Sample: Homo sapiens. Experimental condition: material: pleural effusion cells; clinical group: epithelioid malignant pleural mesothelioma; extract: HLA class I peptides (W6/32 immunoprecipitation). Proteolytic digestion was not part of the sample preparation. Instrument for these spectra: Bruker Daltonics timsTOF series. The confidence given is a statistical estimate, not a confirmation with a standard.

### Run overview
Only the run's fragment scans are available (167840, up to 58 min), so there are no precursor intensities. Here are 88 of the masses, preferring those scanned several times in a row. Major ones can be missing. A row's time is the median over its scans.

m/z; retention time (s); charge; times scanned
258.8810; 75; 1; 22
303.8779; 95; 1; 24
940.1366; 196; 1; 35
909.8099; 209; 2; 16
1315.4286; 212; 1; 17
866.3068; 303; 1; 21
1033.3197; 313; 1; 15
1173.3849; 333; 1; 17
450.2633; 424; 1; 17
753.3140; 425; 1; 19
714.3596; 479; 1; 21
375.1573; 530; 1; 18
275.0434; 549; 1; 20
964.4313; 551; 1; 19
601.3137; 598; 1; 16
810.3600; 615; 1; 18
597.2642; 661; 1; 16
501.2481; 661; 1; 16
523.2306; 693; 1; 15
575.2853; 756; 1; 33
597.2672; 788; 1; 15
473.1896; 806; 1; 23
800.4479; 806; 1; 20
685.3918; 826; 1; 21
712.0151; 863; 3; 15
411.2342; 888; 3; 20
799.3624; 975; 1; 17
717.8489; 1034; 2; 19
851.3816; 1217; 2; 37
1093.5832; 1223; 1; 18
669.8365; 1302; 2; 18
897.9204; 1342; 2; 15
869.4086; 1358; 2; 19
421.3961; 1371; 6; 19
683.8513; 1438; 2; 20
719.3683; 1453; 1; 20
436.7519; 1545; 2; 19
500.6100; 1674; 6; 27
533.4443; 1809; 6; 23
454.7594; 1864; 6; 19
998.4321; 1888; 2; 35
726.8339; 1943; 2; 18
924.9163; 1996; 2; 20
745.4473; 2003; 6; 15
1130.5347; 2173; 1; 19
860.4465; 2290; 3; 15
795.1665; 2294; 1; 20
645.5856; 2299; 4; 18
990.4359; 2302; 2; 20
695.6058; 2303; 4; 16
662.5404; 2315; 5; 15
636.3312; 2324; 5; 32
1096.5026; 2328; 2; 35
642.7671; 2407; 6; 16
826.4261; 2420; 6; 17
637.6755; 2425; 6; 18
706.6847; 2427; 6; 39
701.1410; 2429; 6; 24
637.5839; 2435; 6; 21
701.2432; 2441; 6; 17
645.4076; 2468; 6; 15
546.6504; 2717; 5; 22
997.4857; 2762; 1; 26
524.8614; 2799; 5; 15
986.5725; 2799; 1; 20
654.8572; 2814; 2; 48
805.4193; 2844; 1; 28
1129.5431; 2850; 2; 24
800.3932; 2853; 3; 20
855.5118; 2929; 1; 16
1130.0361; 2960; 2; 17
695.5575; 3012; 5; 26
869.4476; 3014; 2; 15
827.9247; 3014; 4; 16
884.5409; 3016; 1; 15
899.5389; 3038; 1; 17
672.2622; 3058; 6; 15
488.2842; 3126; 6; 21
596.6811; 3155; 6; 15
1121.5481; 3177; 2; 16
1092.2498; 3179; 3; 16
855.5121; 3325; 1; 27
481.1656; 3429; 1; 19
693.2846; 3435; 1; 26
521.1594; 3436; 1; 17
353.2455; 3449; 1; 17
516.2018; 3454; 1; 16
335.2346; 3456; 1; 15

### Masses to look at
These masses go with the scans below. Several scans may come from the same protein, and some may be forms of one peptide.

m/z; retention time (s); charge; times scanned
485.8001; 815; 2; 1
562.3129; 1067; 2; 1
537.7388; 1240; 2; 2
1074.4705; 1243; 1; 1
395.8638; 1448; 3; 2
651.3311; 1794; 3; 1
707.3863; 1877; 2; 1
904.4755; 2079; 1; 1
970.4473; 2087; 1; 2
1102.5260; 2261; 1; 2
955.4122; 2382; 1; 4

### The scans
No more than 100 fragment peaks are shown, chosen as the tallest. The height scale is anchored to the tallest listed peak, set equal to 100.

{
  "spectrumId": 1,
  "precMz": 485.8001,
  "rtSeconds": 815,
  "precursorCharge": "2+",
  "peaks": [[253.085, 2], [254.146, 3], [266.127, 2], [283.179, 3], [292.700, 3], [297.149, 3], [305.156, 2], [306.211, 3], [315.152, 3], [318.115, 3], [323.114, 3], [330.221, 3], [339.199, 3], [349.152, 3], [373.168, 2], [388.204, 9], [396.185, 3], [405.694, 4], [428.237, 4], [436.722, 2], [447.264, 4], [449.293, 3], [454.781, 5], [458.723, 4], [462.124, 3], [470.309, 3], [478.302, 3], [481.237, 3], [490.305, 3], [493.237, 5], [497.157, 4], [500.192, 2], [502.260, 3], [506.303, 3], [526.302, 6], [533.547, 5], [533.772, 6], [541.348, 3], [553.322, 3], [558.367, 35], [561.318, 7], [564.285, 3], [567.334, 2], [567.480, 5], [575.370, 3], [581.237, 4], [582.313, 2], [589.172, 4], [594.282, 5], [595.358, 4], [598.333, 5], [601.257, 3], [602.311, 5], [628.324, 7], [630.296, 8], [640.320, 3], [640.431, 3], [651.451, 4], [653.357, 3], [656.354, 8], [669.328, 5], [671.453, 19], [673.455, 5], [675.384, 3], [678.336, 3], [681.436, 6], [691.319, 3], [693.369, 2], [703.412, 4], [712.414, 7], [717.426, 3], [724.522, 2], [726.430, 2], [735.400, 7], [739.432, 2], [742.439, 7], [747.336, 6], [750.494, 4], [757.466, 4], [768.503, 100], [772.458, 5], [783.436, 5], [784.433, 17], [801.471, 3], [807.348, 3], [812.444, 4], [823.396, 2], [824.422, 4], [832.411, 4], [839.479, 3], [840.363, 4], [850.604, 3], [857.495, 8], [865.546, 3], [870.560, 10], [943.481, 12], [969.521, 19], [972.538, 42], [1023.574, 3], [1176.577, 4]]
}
Best hit: LADIKARAL, 0.50; or LADKLLQVA, 0.10; or LEGLLQKAV, 0.05; or something unlisted, 0.35
The fragments do not clearly separate these candidates.
Source protein: Polycomb group protein ASXL1 (ASXL1, Q8IXJ9), if the peptide is right
Fragments explained for the leading candidate: 541.348 = b_5 | 558.367 = y_5 | 595.358 = b_6-NH3 | 671.453 = y_6 | 768.503 = b_7 | 839.479 = b_8 | 857.495 = y_8

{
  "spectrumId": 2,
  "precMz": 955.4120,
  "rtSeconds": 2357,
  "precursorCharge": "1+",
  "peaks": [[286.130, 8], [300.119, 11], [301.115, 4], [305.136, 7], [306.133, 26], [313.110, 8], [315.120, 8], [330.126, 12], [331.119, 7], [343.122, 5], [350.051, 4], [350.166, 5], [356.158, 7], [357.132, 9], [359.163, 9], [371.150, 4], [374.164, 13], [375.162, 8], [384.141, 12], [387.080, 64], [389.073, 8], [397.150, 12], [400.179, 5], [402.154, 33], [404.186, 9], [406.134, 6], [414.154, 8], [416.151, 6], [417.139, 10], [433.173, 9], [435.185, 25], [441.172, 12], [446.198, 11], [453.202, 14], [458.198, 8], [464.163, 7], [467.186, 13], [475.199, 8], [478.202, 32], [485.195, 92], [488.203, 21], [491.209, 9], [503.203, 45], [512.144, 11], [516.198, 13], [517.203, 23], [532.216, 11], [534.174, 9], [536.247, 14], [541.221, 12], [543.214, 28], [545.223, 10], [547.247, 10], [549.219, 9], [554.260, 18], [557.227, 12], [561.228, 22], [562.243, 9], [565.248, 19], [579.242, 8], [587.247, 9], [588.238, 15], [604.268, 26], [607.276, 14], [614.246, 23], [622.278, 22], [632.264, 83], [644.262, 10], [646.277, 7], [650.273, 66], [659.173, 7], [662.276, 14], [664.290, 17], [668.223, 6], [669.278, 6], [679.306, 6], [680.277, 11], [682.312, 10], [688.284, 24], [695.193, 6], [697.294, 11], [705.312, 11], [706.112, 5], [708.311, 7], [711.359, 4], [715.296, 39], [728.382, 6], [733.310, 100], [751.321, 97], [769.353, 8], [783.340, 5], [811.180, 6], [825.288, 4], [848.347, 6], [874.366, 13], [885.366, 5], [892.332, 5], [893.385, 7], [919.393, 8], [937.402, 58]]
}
Best hit: DASGATFTW, 0.99
Source protein: Immunoglobulin heavy constant alpha 2 (IGHA2, P01877) (or a close relative)
Peaks accounted for: 306.133 = y_2 | 313.110 = b_4-H2O | 331.119 = b_4 | 350.166 = int TFT | 374.164 = a_5 | 384.141 = b_5-H2O | 402.154 = b_5 | 453.202 = y_3 | 485.195 = b_6-H2O | 503.203 = b_6 | 536.247 = y_4-H2O | 554.260 = y_4 | 607.276 = y_5-H2O | 622.278 = a_7 | 632.264 = b_7-H2O | 650.273 = b_7 | 664.290 = y_6-H2O | 682.312 = y_6 | 733.310 = b_8-H2O | 751.321 = b_8 | 769.353 = y_7 | 937.402 = precursor-H2O

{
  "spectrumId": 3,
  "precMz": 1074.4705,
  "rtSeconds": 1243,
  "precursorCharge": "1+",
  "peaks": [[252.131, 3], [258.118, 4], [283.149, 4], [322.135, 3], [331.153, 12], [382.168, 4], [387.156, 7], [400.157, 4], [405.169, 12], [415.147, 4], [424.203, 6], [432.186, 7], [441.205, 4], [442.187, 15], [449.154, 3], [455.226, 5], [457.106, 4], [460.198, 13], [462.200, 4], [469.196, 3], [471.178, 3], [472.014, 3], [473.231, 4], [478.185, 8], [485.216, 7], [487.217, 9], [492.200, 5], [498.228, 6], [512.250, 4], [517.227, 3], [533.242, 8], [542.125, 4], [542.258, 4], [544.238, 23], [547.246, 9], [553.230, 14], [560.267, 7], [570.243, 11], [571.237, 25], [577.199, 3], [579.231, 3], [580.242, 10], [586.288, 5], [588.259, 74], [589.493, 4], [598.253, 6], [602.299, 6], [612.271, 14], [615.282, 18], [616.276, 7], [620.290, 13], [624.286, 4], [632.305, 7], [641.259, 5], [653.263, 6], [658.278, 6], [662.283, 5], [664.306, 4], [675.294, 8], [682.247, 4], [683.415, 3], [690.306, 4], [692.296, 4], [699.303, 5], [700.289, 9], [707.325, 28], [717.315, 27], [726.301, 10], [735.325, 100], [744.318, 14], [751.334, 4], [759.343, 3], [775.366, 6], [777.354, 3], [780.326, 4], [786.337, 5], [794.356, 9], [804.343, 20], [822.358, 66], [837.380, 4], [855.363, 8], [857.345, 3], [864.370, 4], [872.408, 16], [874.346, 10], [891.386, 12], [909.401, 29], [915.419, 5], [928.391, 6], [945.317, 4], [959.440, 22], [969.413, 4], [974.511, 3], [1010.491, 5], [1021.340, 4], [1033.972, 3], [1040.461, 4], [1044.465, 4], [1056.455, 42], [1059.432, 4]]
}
Best hit: DSKEQFSSF, 0.99
Source protein: Polycomb group protein ASXL1 (ASXL1, Q8IXJ9)
Peaks accounted for: 322.135 = y_3-H2O | 405.169 = int EQF | 442.187 = b_4-H2O | 460.198 = b_4 | 473.231 = int SKEQ | 487.217 = y_4 | 492.200 = int EQFS | 560.267 = a_5 | 570.243 = b_5-H2O | 571.237 = b_5-NH3 | 588.259 = b_5 | 598.253 = y_5-NH3 | 615.282 = y_5 | 616.276 = y_5 iso1 | 707.325 = a_6 | 717.315 = b_6-H2O | 726.301 = y_6-H2O | 735.325 = b_6 | 744.318 = y_6 | 794.356 = a_7 | 804.343 = b_7-H2O | 822.358 = b_7 | 872.408 = y_7 | 891.386 = b_8-H2O | 909.401 = b_8 | 959.440 = y_8 | 1056.455 = precursor-H2O

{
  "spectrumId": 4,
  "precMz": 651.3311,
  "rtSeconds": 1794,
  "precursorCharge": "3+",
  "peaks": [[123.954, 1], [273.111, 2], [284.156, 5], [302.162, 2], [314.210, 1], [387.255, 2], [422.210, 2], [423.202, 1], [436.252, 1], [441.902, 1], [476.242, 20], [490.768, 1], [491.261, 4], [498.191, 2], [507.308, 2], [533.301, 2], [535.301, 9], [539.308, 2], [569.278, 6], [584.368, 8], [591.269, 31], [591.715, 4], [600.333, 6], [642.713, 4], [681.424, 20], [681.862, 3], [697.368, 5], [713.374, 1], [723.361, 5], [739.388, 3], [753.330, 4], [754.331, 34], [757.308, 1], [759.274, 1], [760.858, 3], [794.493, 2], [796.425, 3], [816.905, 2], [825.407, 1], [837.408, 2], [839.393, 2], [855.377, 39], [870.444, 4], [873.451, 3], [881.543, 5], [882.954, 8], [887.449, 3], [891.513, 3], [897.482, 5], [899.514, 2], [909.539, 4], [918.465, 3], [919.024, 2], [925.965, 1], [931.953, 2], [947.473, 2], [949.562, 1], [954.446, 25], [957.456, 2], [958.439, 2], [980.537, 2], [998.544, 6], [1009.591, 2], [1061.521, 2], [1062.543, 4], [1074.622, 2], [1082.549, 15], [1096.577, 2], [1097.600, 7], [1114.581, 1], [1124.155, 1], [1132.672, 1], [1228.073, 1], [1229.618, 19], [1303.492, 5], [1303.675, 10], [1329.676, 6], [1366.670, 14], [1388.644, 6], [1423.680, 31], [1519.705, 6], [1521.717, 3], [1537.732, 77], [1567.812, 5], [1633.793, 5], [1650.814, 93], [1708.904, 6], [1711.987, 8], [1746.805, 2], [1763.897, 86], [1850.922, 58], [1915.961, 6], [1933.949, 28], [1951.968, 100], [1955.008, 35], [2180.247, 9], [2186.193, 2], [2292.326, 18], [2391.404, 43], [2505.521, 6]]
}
Best hit: TSLLNGHFKVTYDVSRD, 0.99
Source protein: Inter-alpha-trypsin inhibitor heavy chain H1 (ITIH1, P19827)
Peaks accounted for: 284.156 = b_3-H2O | 314.210 = int SLL | 422.210 = int LNGH | 476.242 = y_4 | 490.768 = b_9-H2O++ | 491.261 = b_9-NH3++ | 591.269 = y_5 | 754.331 = y_6 | 760.858 = y_13-NH3++ | 816.905 = y_14-H2O++ | 855.377 = y_7 | 870.444 = b_8 | 873.451 = y_15-H2O++ | 925.965 = y_16++ | 954.446 = y_8 | 980.537 = b_9-H2O | 998.544 = b_9 | 1082.549 = y_9 | 1097.600 = b_10 | 1229.618 = y_10 | 1366.670 = y_11 | 1423.680 = y_12 | 1519.705 = y_13-H2O | 1537.732 = y_13 | 1633.793 = y_14-NH3 | 1650.814 = y_14 | 1763.897 = y_15 | 1850.922 = y_16 | 1951.968 = precursor

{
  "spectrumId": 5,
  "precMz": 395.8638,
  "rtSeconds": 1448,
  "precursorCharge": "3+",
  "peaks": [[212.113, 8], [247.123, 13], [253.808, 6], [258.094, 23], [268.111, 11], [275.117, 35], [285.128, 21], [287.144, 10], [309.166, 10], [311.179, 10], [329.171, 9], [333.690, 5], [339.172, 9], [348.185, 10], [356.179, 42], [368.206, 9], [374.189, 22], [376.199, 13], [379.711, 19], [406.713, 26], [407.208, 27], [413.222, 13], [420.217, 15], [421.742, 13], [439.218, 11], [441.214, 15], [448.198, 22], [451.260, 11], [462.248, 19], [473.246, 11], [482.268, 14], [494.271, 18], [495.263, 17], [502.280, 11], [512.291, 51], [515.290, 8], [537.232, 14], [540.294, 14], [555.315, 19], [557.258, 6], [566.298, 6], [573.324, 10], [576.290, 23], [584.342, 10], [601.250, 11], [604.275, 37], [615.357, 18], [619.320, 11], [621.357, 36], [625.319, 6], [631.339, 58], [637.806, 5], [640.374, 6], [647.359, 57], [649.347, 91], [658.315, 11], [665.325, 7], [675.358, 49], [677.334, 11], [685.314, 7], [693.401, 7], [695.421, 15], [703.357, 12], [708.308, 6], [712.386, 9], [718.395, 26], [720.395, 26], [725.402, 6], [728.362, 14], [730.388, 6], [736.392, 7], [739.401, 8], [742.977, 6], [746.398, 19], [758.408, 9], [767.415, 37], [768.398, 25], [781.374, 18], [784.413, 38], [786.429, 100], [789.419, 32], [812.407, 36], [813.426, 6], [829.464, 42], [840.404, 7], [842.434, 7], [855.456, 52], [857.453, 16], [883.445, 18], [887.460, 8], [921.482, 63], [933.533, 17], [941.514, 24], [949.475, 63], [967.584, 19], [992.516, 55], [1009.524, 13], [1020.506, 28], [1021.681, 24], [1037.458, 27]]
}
Best hit: HHVKFHYAF, 0.99
Source protein: Mitogen-activated protein kinase kinase kinase 5 (MAP3K5, Q99683)
Peaks accounted for: 247.123 = a_2 | 275.117 = b_2 | 356.179 = b_3-H2O | 374.189 = b_3 | 406.713 = y_6++ | 407.208 = y_6++ iso1 | 413.222 = int KFH | 448.198 = int FHY | 502.280 = b_4 | 512.291 = int HVKF | 537.232 = y_4 | 576.290 = int KFHY | 621.357 = a_5 | 631.339 = b_5-H2O | 649.347 = b_5 | 758.408 = a_6 | 768.398 = b_6-H2O | 786.429 = b_6 | 812.407 = y_6 | 921.482 = a_7 | 949.475 = b_7 | 992.516 = a_8 | 1020.506 = b_8

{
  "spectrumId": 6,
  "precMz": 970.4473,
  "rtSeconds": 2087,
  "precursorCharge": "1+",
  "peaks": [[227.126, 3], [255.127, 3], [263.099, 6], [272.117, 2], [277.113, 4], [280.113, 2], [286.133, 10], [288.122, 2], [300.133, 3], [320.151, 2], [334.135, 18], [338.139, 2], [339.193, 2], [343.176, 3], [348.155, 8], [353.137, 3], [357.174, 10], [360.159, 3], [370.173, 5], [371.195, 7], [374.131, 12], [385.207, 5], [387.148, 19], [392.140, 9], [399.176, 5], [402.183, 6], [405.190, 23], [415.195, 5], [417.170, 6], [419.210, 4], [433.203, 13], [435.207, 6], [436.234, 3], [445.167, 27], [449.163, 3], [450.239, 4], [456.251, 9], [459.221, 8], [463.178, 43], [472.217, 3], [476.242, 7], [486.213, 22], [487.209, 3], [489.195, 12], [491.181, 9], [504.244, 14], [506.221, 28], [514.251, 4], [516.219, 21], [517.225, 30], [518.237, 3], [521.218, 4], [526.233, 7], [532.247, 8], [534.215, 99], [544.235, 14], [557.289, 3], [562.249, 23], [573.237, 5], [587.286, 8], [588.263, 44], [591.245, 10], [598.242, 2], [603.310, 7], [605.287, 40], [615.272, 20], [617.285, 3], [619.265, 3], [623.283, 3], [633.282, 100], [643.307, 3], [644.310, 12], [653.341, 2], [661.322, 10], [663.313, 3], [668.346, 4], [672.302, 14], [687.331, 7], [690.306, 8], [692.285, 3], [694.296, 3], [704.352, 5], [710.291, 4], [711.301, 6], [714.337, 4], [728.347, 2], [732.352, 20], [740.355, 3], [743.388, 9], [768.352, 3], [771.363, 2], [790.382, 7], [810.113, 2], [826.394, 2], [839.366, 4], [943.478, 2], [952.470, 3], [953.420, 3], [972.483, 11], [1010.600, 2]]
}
Best hit: AEFDAVVGY, 0.99
Source protein: ADP-ribosylation factor-like protein 2-binding protein (ARL2BP, Q9Y2Y0)
Peaks accounted for: 286.133 = int DAV | 334.135 = int FDA | 348.155 = b_3 | 374.131 = int EFD-H2O | 385.207 = int DAVV | 392.140 = int EFD | 433.203 = int FDAV | 445.167 = b_4-H2O | 463.178 = b_4 | 506.221 = a_5 | 534.215 = b_5 | 605.287 = y_6-H2O | 615.272 = b_6-H2O | 633.282 = b_6 | 704.352 = a_7 | 714.337 = b_7-H2O | 732.352 = b_7 | 771.363 = b_8-H2O | 953.420 = precursor-NH3

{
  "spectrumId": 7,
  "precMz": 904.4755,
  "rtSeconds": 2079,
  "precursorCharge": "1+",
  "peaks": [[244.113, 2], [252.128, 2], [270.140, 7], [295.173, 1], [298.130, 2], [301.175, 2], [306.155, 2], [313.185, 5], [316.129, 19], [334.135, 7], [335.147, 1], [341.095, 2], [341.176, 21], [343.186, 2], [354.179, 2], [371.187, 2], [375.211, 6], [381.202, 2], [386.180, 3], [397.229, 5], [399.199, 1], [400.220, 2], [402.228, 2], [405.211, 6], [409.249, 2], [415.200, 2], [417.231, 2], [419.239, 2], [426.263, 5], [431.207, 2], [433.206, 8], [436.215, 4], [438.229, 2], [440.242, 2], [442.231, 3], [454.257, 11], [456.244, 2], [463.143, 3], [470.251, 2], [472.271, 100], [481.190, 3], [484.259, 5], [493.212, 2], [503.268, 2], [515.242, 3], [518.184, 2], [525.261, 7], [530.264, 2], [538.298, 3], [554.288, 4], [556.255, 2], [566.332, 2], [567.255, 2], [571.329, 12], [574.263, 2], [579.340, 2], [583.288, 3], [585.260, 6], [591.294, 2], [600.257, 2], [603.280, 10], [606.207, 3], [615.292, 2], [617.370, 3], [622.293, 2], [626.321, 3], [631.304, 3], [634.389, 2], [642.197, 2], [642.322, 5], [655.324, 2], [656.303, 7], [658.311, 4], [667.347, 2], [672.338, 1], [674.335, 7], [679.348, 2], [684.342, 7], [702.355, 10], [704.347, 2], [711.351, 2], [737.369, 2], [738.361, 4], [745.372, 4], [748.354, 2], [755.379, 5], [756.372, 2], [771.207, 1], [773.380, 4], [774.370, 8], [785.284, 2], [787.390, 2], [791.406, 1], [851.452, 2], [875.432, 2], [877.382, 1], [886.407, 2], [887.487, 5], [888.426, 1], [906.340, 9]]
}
Best hit: TTMVPTAAL, 0.99
Source protein: GPI-anchor transamidase component GPAA1 (GPAA1, O43292)
Peaks accounted for: 252.128 = int PTA-H2O | 270.140 = int PTA | 306.155 = a_3 | 334.135 = b_3 | 341.176 = int PTAA | 375.211 = y_4 | 405.211 = a_4 | 415.200 = b_4-H2O | 433.206 = b_4 | 454.257 = y_5-H2O | 472.271 = y_5 | 530.264 = b_5 | 571.329 = y_6 | 631.304 = b_6 | 684.342 = b_7-H2O | 702.355 = b_7 | 745.372 = a_8 | 755.379 = b_8-H2O | 756.372 = b_8-H2O iso1 | 773.380 = b_8 | 887.487 = precursor-NH3

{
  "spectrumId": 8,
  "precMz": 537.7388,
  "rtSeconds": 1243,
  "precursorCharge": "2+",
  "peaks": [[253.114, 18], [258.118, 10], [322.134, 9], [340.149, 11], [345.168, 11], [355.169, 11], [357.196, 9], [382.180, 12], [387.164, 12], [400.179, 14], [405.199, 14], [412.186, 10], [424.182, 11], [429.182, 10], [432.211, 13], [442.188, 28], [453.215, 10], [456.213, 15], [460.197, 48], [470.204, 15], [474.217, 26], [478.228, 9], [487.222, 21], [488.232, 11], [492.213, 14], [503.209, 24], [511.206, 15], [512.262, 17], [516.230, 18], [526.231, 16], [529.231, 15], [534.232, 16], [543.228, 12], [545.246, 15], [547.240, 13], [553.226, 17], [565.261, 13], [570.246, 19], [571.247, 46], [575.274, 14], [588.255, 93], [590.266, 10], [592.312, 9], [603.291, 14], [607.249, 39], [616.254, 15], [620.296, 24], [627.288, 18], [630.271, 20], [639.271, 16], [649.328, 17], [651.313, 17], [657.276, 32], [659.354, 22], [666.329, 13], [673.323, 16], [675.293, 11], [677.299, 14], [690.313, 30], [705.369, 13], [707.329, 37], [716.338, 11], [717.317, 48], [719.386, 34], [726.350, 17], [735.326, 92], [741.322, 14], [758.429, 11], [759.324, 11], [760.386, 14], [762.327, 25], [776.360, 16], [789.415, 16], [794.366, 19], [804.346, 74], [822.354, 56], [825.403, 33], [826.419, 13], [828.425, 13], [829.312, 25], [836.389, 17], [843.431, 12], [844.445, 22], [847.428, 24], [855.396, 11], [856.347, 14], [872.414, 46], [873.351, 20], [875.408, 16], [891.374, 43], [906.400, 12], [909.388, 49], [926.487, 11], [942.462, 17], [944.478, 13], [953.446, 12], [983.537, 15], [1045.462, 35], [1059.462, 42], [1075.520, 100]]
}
The same neutral mass as scan 3, at another charge and at about the same time. Shared peaks include scan 3's b_4, b_5, b_6, b_7, b_8, y_4 and y_7.
Best hit: DSKEQFSSF, 0.99
Source protein: Polycomb group protein ASXL1 (ASXL1, Q8IXJ9)
Peaks accounted for: 253.114 = y_2 | 322.134 = y_3-H2O | 340.149 = y_3 | 432.211 = a_4 | 442.188 = b_4-H2O | 460.197 = b_4 | 487.222 = y_4 | 488.232 = y_4 iso1 | 492.213 = int EQFS | 529.231 = precursor-NH3++ | 570.246 = b_5-H2O | 571.247 = b_5-NH3 | 588.255 = b_5 | 707.329 = a_6 | 717.317 = b_6-H2O | 735.326 = b_6 | 794.366 = a_7 | 804.346 = b_7-H2O | 822.354 = b_7 | 855.396 = y_7-NH3 | 872.414 = y_7 | 891.374 = b_8-H2O | 909.388 = b_8

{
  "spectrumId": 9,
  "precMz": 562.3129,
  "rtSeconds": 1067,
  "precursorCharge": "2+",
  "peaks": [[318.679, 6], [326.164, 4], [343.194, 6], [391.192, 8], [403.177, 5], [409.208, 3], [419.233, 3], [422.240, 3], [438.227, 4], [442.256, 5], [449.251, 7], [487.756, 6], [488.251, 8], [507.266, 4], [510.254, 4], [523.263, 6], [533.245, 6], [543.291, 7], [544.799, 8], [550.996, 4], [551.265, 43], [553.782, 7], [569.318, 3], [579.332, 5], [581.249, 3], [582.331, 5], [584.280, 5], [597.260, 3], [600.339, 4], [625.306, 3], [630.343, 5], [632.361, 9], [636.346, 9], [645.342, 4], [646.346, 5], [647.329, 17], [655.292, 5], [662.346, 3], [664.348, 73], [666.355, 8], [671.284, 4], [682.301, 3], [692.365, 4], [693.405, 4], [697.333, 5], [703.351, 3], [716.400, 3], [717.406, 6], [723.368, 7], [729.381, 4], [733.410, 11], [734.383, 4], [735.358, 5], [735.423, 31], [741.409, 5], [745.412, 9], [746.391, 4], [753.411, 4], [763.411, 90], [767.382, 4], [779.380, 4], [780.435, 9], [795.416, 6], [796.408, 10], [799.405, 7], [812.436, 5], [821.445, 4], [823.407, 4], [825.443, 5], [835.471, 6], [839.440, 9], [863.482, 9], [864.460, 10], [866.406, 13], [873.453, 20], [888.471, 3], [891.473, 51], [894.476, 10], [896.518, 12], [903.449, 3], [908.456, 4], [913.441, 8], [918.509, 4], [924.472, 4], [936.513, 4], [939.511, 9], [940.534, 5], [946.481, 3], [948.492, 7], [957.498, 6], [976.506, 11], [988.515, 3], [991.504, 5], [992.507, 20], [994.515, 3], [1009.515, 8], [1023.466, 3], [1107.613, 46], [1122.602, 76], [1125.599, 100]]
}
Best hit: QRHEIVQTL, 0.98
Source protein: Methanethiol oxidase (SELENBP1, Q13228)
Peaks accounted for: 343.194 = y_3-H2O | 442.256 = y_4-H2O | 487.756 = b_8-H2O++ | 488.251 = b_8-NH3++ | 523.263 = a_4 | 533.245 = b_4-H2O | 551.265 = b_4 | 553.782 = precursor-NH3++ | 636.346 = a_5 | 646.346 = b_5-H2O | 647.329 = b_5-NH3 | 664.348 = b_5 | 735.423 = a_6 | 745.412 = b_6-H2O | 746.391 = b_6-NH3 | 763.411 = b_6 | 821.445 = y_7-H2O | 839.440 = y_7 | 863.482 = a_7 | 873.453 = b_7-H2O | 891.473 = b_7 | 992.507 = b_8

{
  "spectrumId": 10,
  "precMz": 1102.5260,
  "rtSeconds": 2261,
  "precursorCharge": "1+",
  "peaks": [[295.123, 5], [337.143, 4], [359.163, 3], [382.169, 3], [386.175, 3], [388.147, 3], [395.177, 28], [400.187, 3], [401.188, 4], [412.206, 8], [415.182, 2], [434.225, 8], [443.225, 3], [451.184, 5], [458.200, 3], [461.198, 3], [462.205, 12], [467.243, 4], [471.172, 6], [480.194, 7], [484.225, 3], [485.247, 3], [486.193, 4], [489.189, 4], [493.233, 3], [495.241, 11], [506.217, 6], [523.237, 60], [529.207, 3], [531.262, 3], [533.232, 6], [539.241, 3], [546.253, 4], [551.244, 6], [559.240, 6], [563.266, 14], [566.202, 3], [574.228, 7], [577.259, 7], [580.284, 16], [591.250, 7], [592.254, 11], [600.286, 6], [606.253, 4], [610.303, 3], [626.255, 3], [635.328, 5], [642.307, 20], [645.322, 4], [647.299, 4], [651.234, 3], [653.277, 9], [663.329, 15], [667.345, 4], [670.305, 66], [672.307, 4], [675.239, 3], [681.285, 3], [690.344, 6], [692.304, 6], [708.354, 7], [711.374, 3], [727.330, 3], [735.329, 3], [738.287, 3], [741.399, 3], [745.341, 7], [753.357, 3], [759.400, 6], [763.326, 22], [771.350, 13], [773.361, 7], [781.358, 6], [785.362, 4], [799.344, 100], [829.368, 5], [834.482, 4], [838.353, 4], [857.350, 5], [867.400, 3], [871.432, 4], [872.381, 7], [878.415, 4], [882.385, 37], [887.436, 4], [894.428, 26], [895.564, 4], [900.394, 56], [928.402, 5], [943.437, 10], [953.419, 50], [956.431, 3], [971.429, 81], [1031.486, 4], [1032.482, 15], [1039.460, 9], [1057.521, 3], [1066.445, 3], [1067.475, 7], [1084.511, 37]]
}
Best hit: AHWQFETAL, 0.99
Source protein: UBA-like domain-containing protein 1 (UBALD1, Q8TB05) (or a close relative)
Peaks accounted for: 395.177 = b_3 | 462.205 = int WQF | 495.241 = a_4 | 506.217 = int QFET | 523.237 = b_4 | 591.250 = int WQFE | 642.307 = a_5 | 653.277 = b_5-NH3 | 670.305 = b_5 | 690.344 = y_6-H2O | 708.354 = y_6 | 771.350 = a_6 | 799.344 = b_6 | 882.385 = b_7-H2O | 894.428 = y_7 | 900.394 = b_7 | 943.437 = a_8 | 953.419 = b_8-H2O | 971.429 = b_8 | 1031.486 = y_8 | 1084.511 = precursor-H2O

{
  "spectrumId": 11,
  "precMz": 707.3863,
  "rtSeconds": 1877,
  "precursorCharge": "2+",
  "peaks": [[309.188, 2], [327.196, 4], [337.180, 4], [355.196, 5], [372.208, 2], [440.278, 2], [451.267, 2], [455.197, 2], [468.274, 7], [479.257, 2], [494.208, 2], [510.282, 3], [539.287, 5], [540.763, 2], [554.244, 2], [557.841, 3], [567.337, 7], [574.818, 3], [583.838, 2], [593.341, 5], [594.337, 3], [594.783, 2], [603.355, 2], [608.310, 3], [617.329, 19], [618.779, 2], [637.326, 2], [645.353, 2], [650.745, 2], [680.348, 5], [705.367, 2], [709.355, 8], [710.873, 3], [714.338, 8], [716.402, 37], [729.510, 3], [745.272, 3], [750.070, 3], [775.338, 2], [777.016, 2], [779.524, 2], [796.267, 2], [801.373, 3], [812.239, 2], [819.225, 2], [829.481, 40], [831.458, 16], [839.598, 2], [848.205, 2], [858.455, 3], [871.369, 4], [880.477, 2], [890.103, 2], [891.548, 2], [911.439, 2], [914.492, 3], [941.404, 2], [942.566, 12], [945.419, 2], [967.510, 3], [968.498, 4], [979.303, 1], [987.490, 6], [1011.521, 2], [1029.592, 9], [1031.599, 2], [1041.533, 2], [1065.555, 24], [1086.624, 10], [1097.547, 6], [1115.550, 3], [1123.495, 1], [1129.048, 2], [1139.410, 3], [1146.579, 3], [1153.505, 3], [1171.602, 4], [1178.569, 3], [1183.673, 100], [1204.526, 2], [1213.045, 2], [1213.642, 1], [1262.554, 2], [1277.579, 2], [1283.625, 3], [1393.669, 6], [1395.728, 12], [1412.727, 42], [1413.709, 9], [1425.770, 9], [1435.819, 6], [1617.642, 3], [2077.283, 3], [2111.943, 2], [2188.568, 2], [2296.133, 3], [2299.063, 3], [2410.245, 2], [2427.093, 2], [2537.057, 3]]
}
Best hit: ETPGSILVNTNLR, 0.99
Source protein: Polycomb group protein ASXL1 (ASXL1, Q8IXJ9) (or a close relative)
Peaks accounted for: 327.196 = int LVN | 355.196 = int PGSI | 440.278 = int ILVN | 468.274 = int PGSIL | 583.838 = y_11-NH3++ | 617.329 = y_5 | 680.348 = b_7-H2O | 716.402 = y_6 | 829.481 = y_7 | 942.566 = y_8 | 1029.592 = y_9 | 1086.624 = y_10 | 1183.673 = y_11

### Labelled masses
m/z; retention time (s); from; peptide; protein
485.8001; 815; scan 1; LADIKARAL (only a guess); ASXL1, if the peptide is right
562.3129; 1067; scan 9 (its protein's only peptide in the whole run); QRHEIVQTL; SELENBP1 (rests on one peptide)
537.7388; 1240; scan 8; DSKEQFSSF; ASXL1
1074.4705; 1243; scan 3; DSKEQFSSF; ASXL1
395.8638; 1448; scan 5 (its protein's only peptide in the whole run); HHVKFHYAF; MAP3K5 (rests on one peptide)
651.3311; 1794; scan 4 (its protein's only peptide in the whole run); TSLLNGHFKVTYDVSRD; ITIH1 (rests on one peptide)
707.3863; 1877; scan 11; ETPGSILVNTNLR; ASXL1 (or a close relative)
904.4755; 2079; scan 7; TTMVPTAAL; GPAA1
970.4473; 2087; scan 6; AEFDAVVGY; ARL2BP
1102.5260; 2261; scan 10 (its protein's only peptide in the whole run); AHWQFETAL; UBALD1 (or a close relative) (rests on one peptide)
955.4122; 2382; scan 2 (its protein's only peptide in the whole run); DASGATFTW; IGHA2 (or a close relative) (rests on one peptide)

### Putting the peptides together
- Scans 3, 8 and 11: 2 peptides of Polycomb group protein ASXL1 (ASXL1, Q8IXJ9). These scans cover residues 253-265 and 1230-1238 of its 1541 residues. 1 of the peptides could also come from a close relative. Scan 1 may belong here too.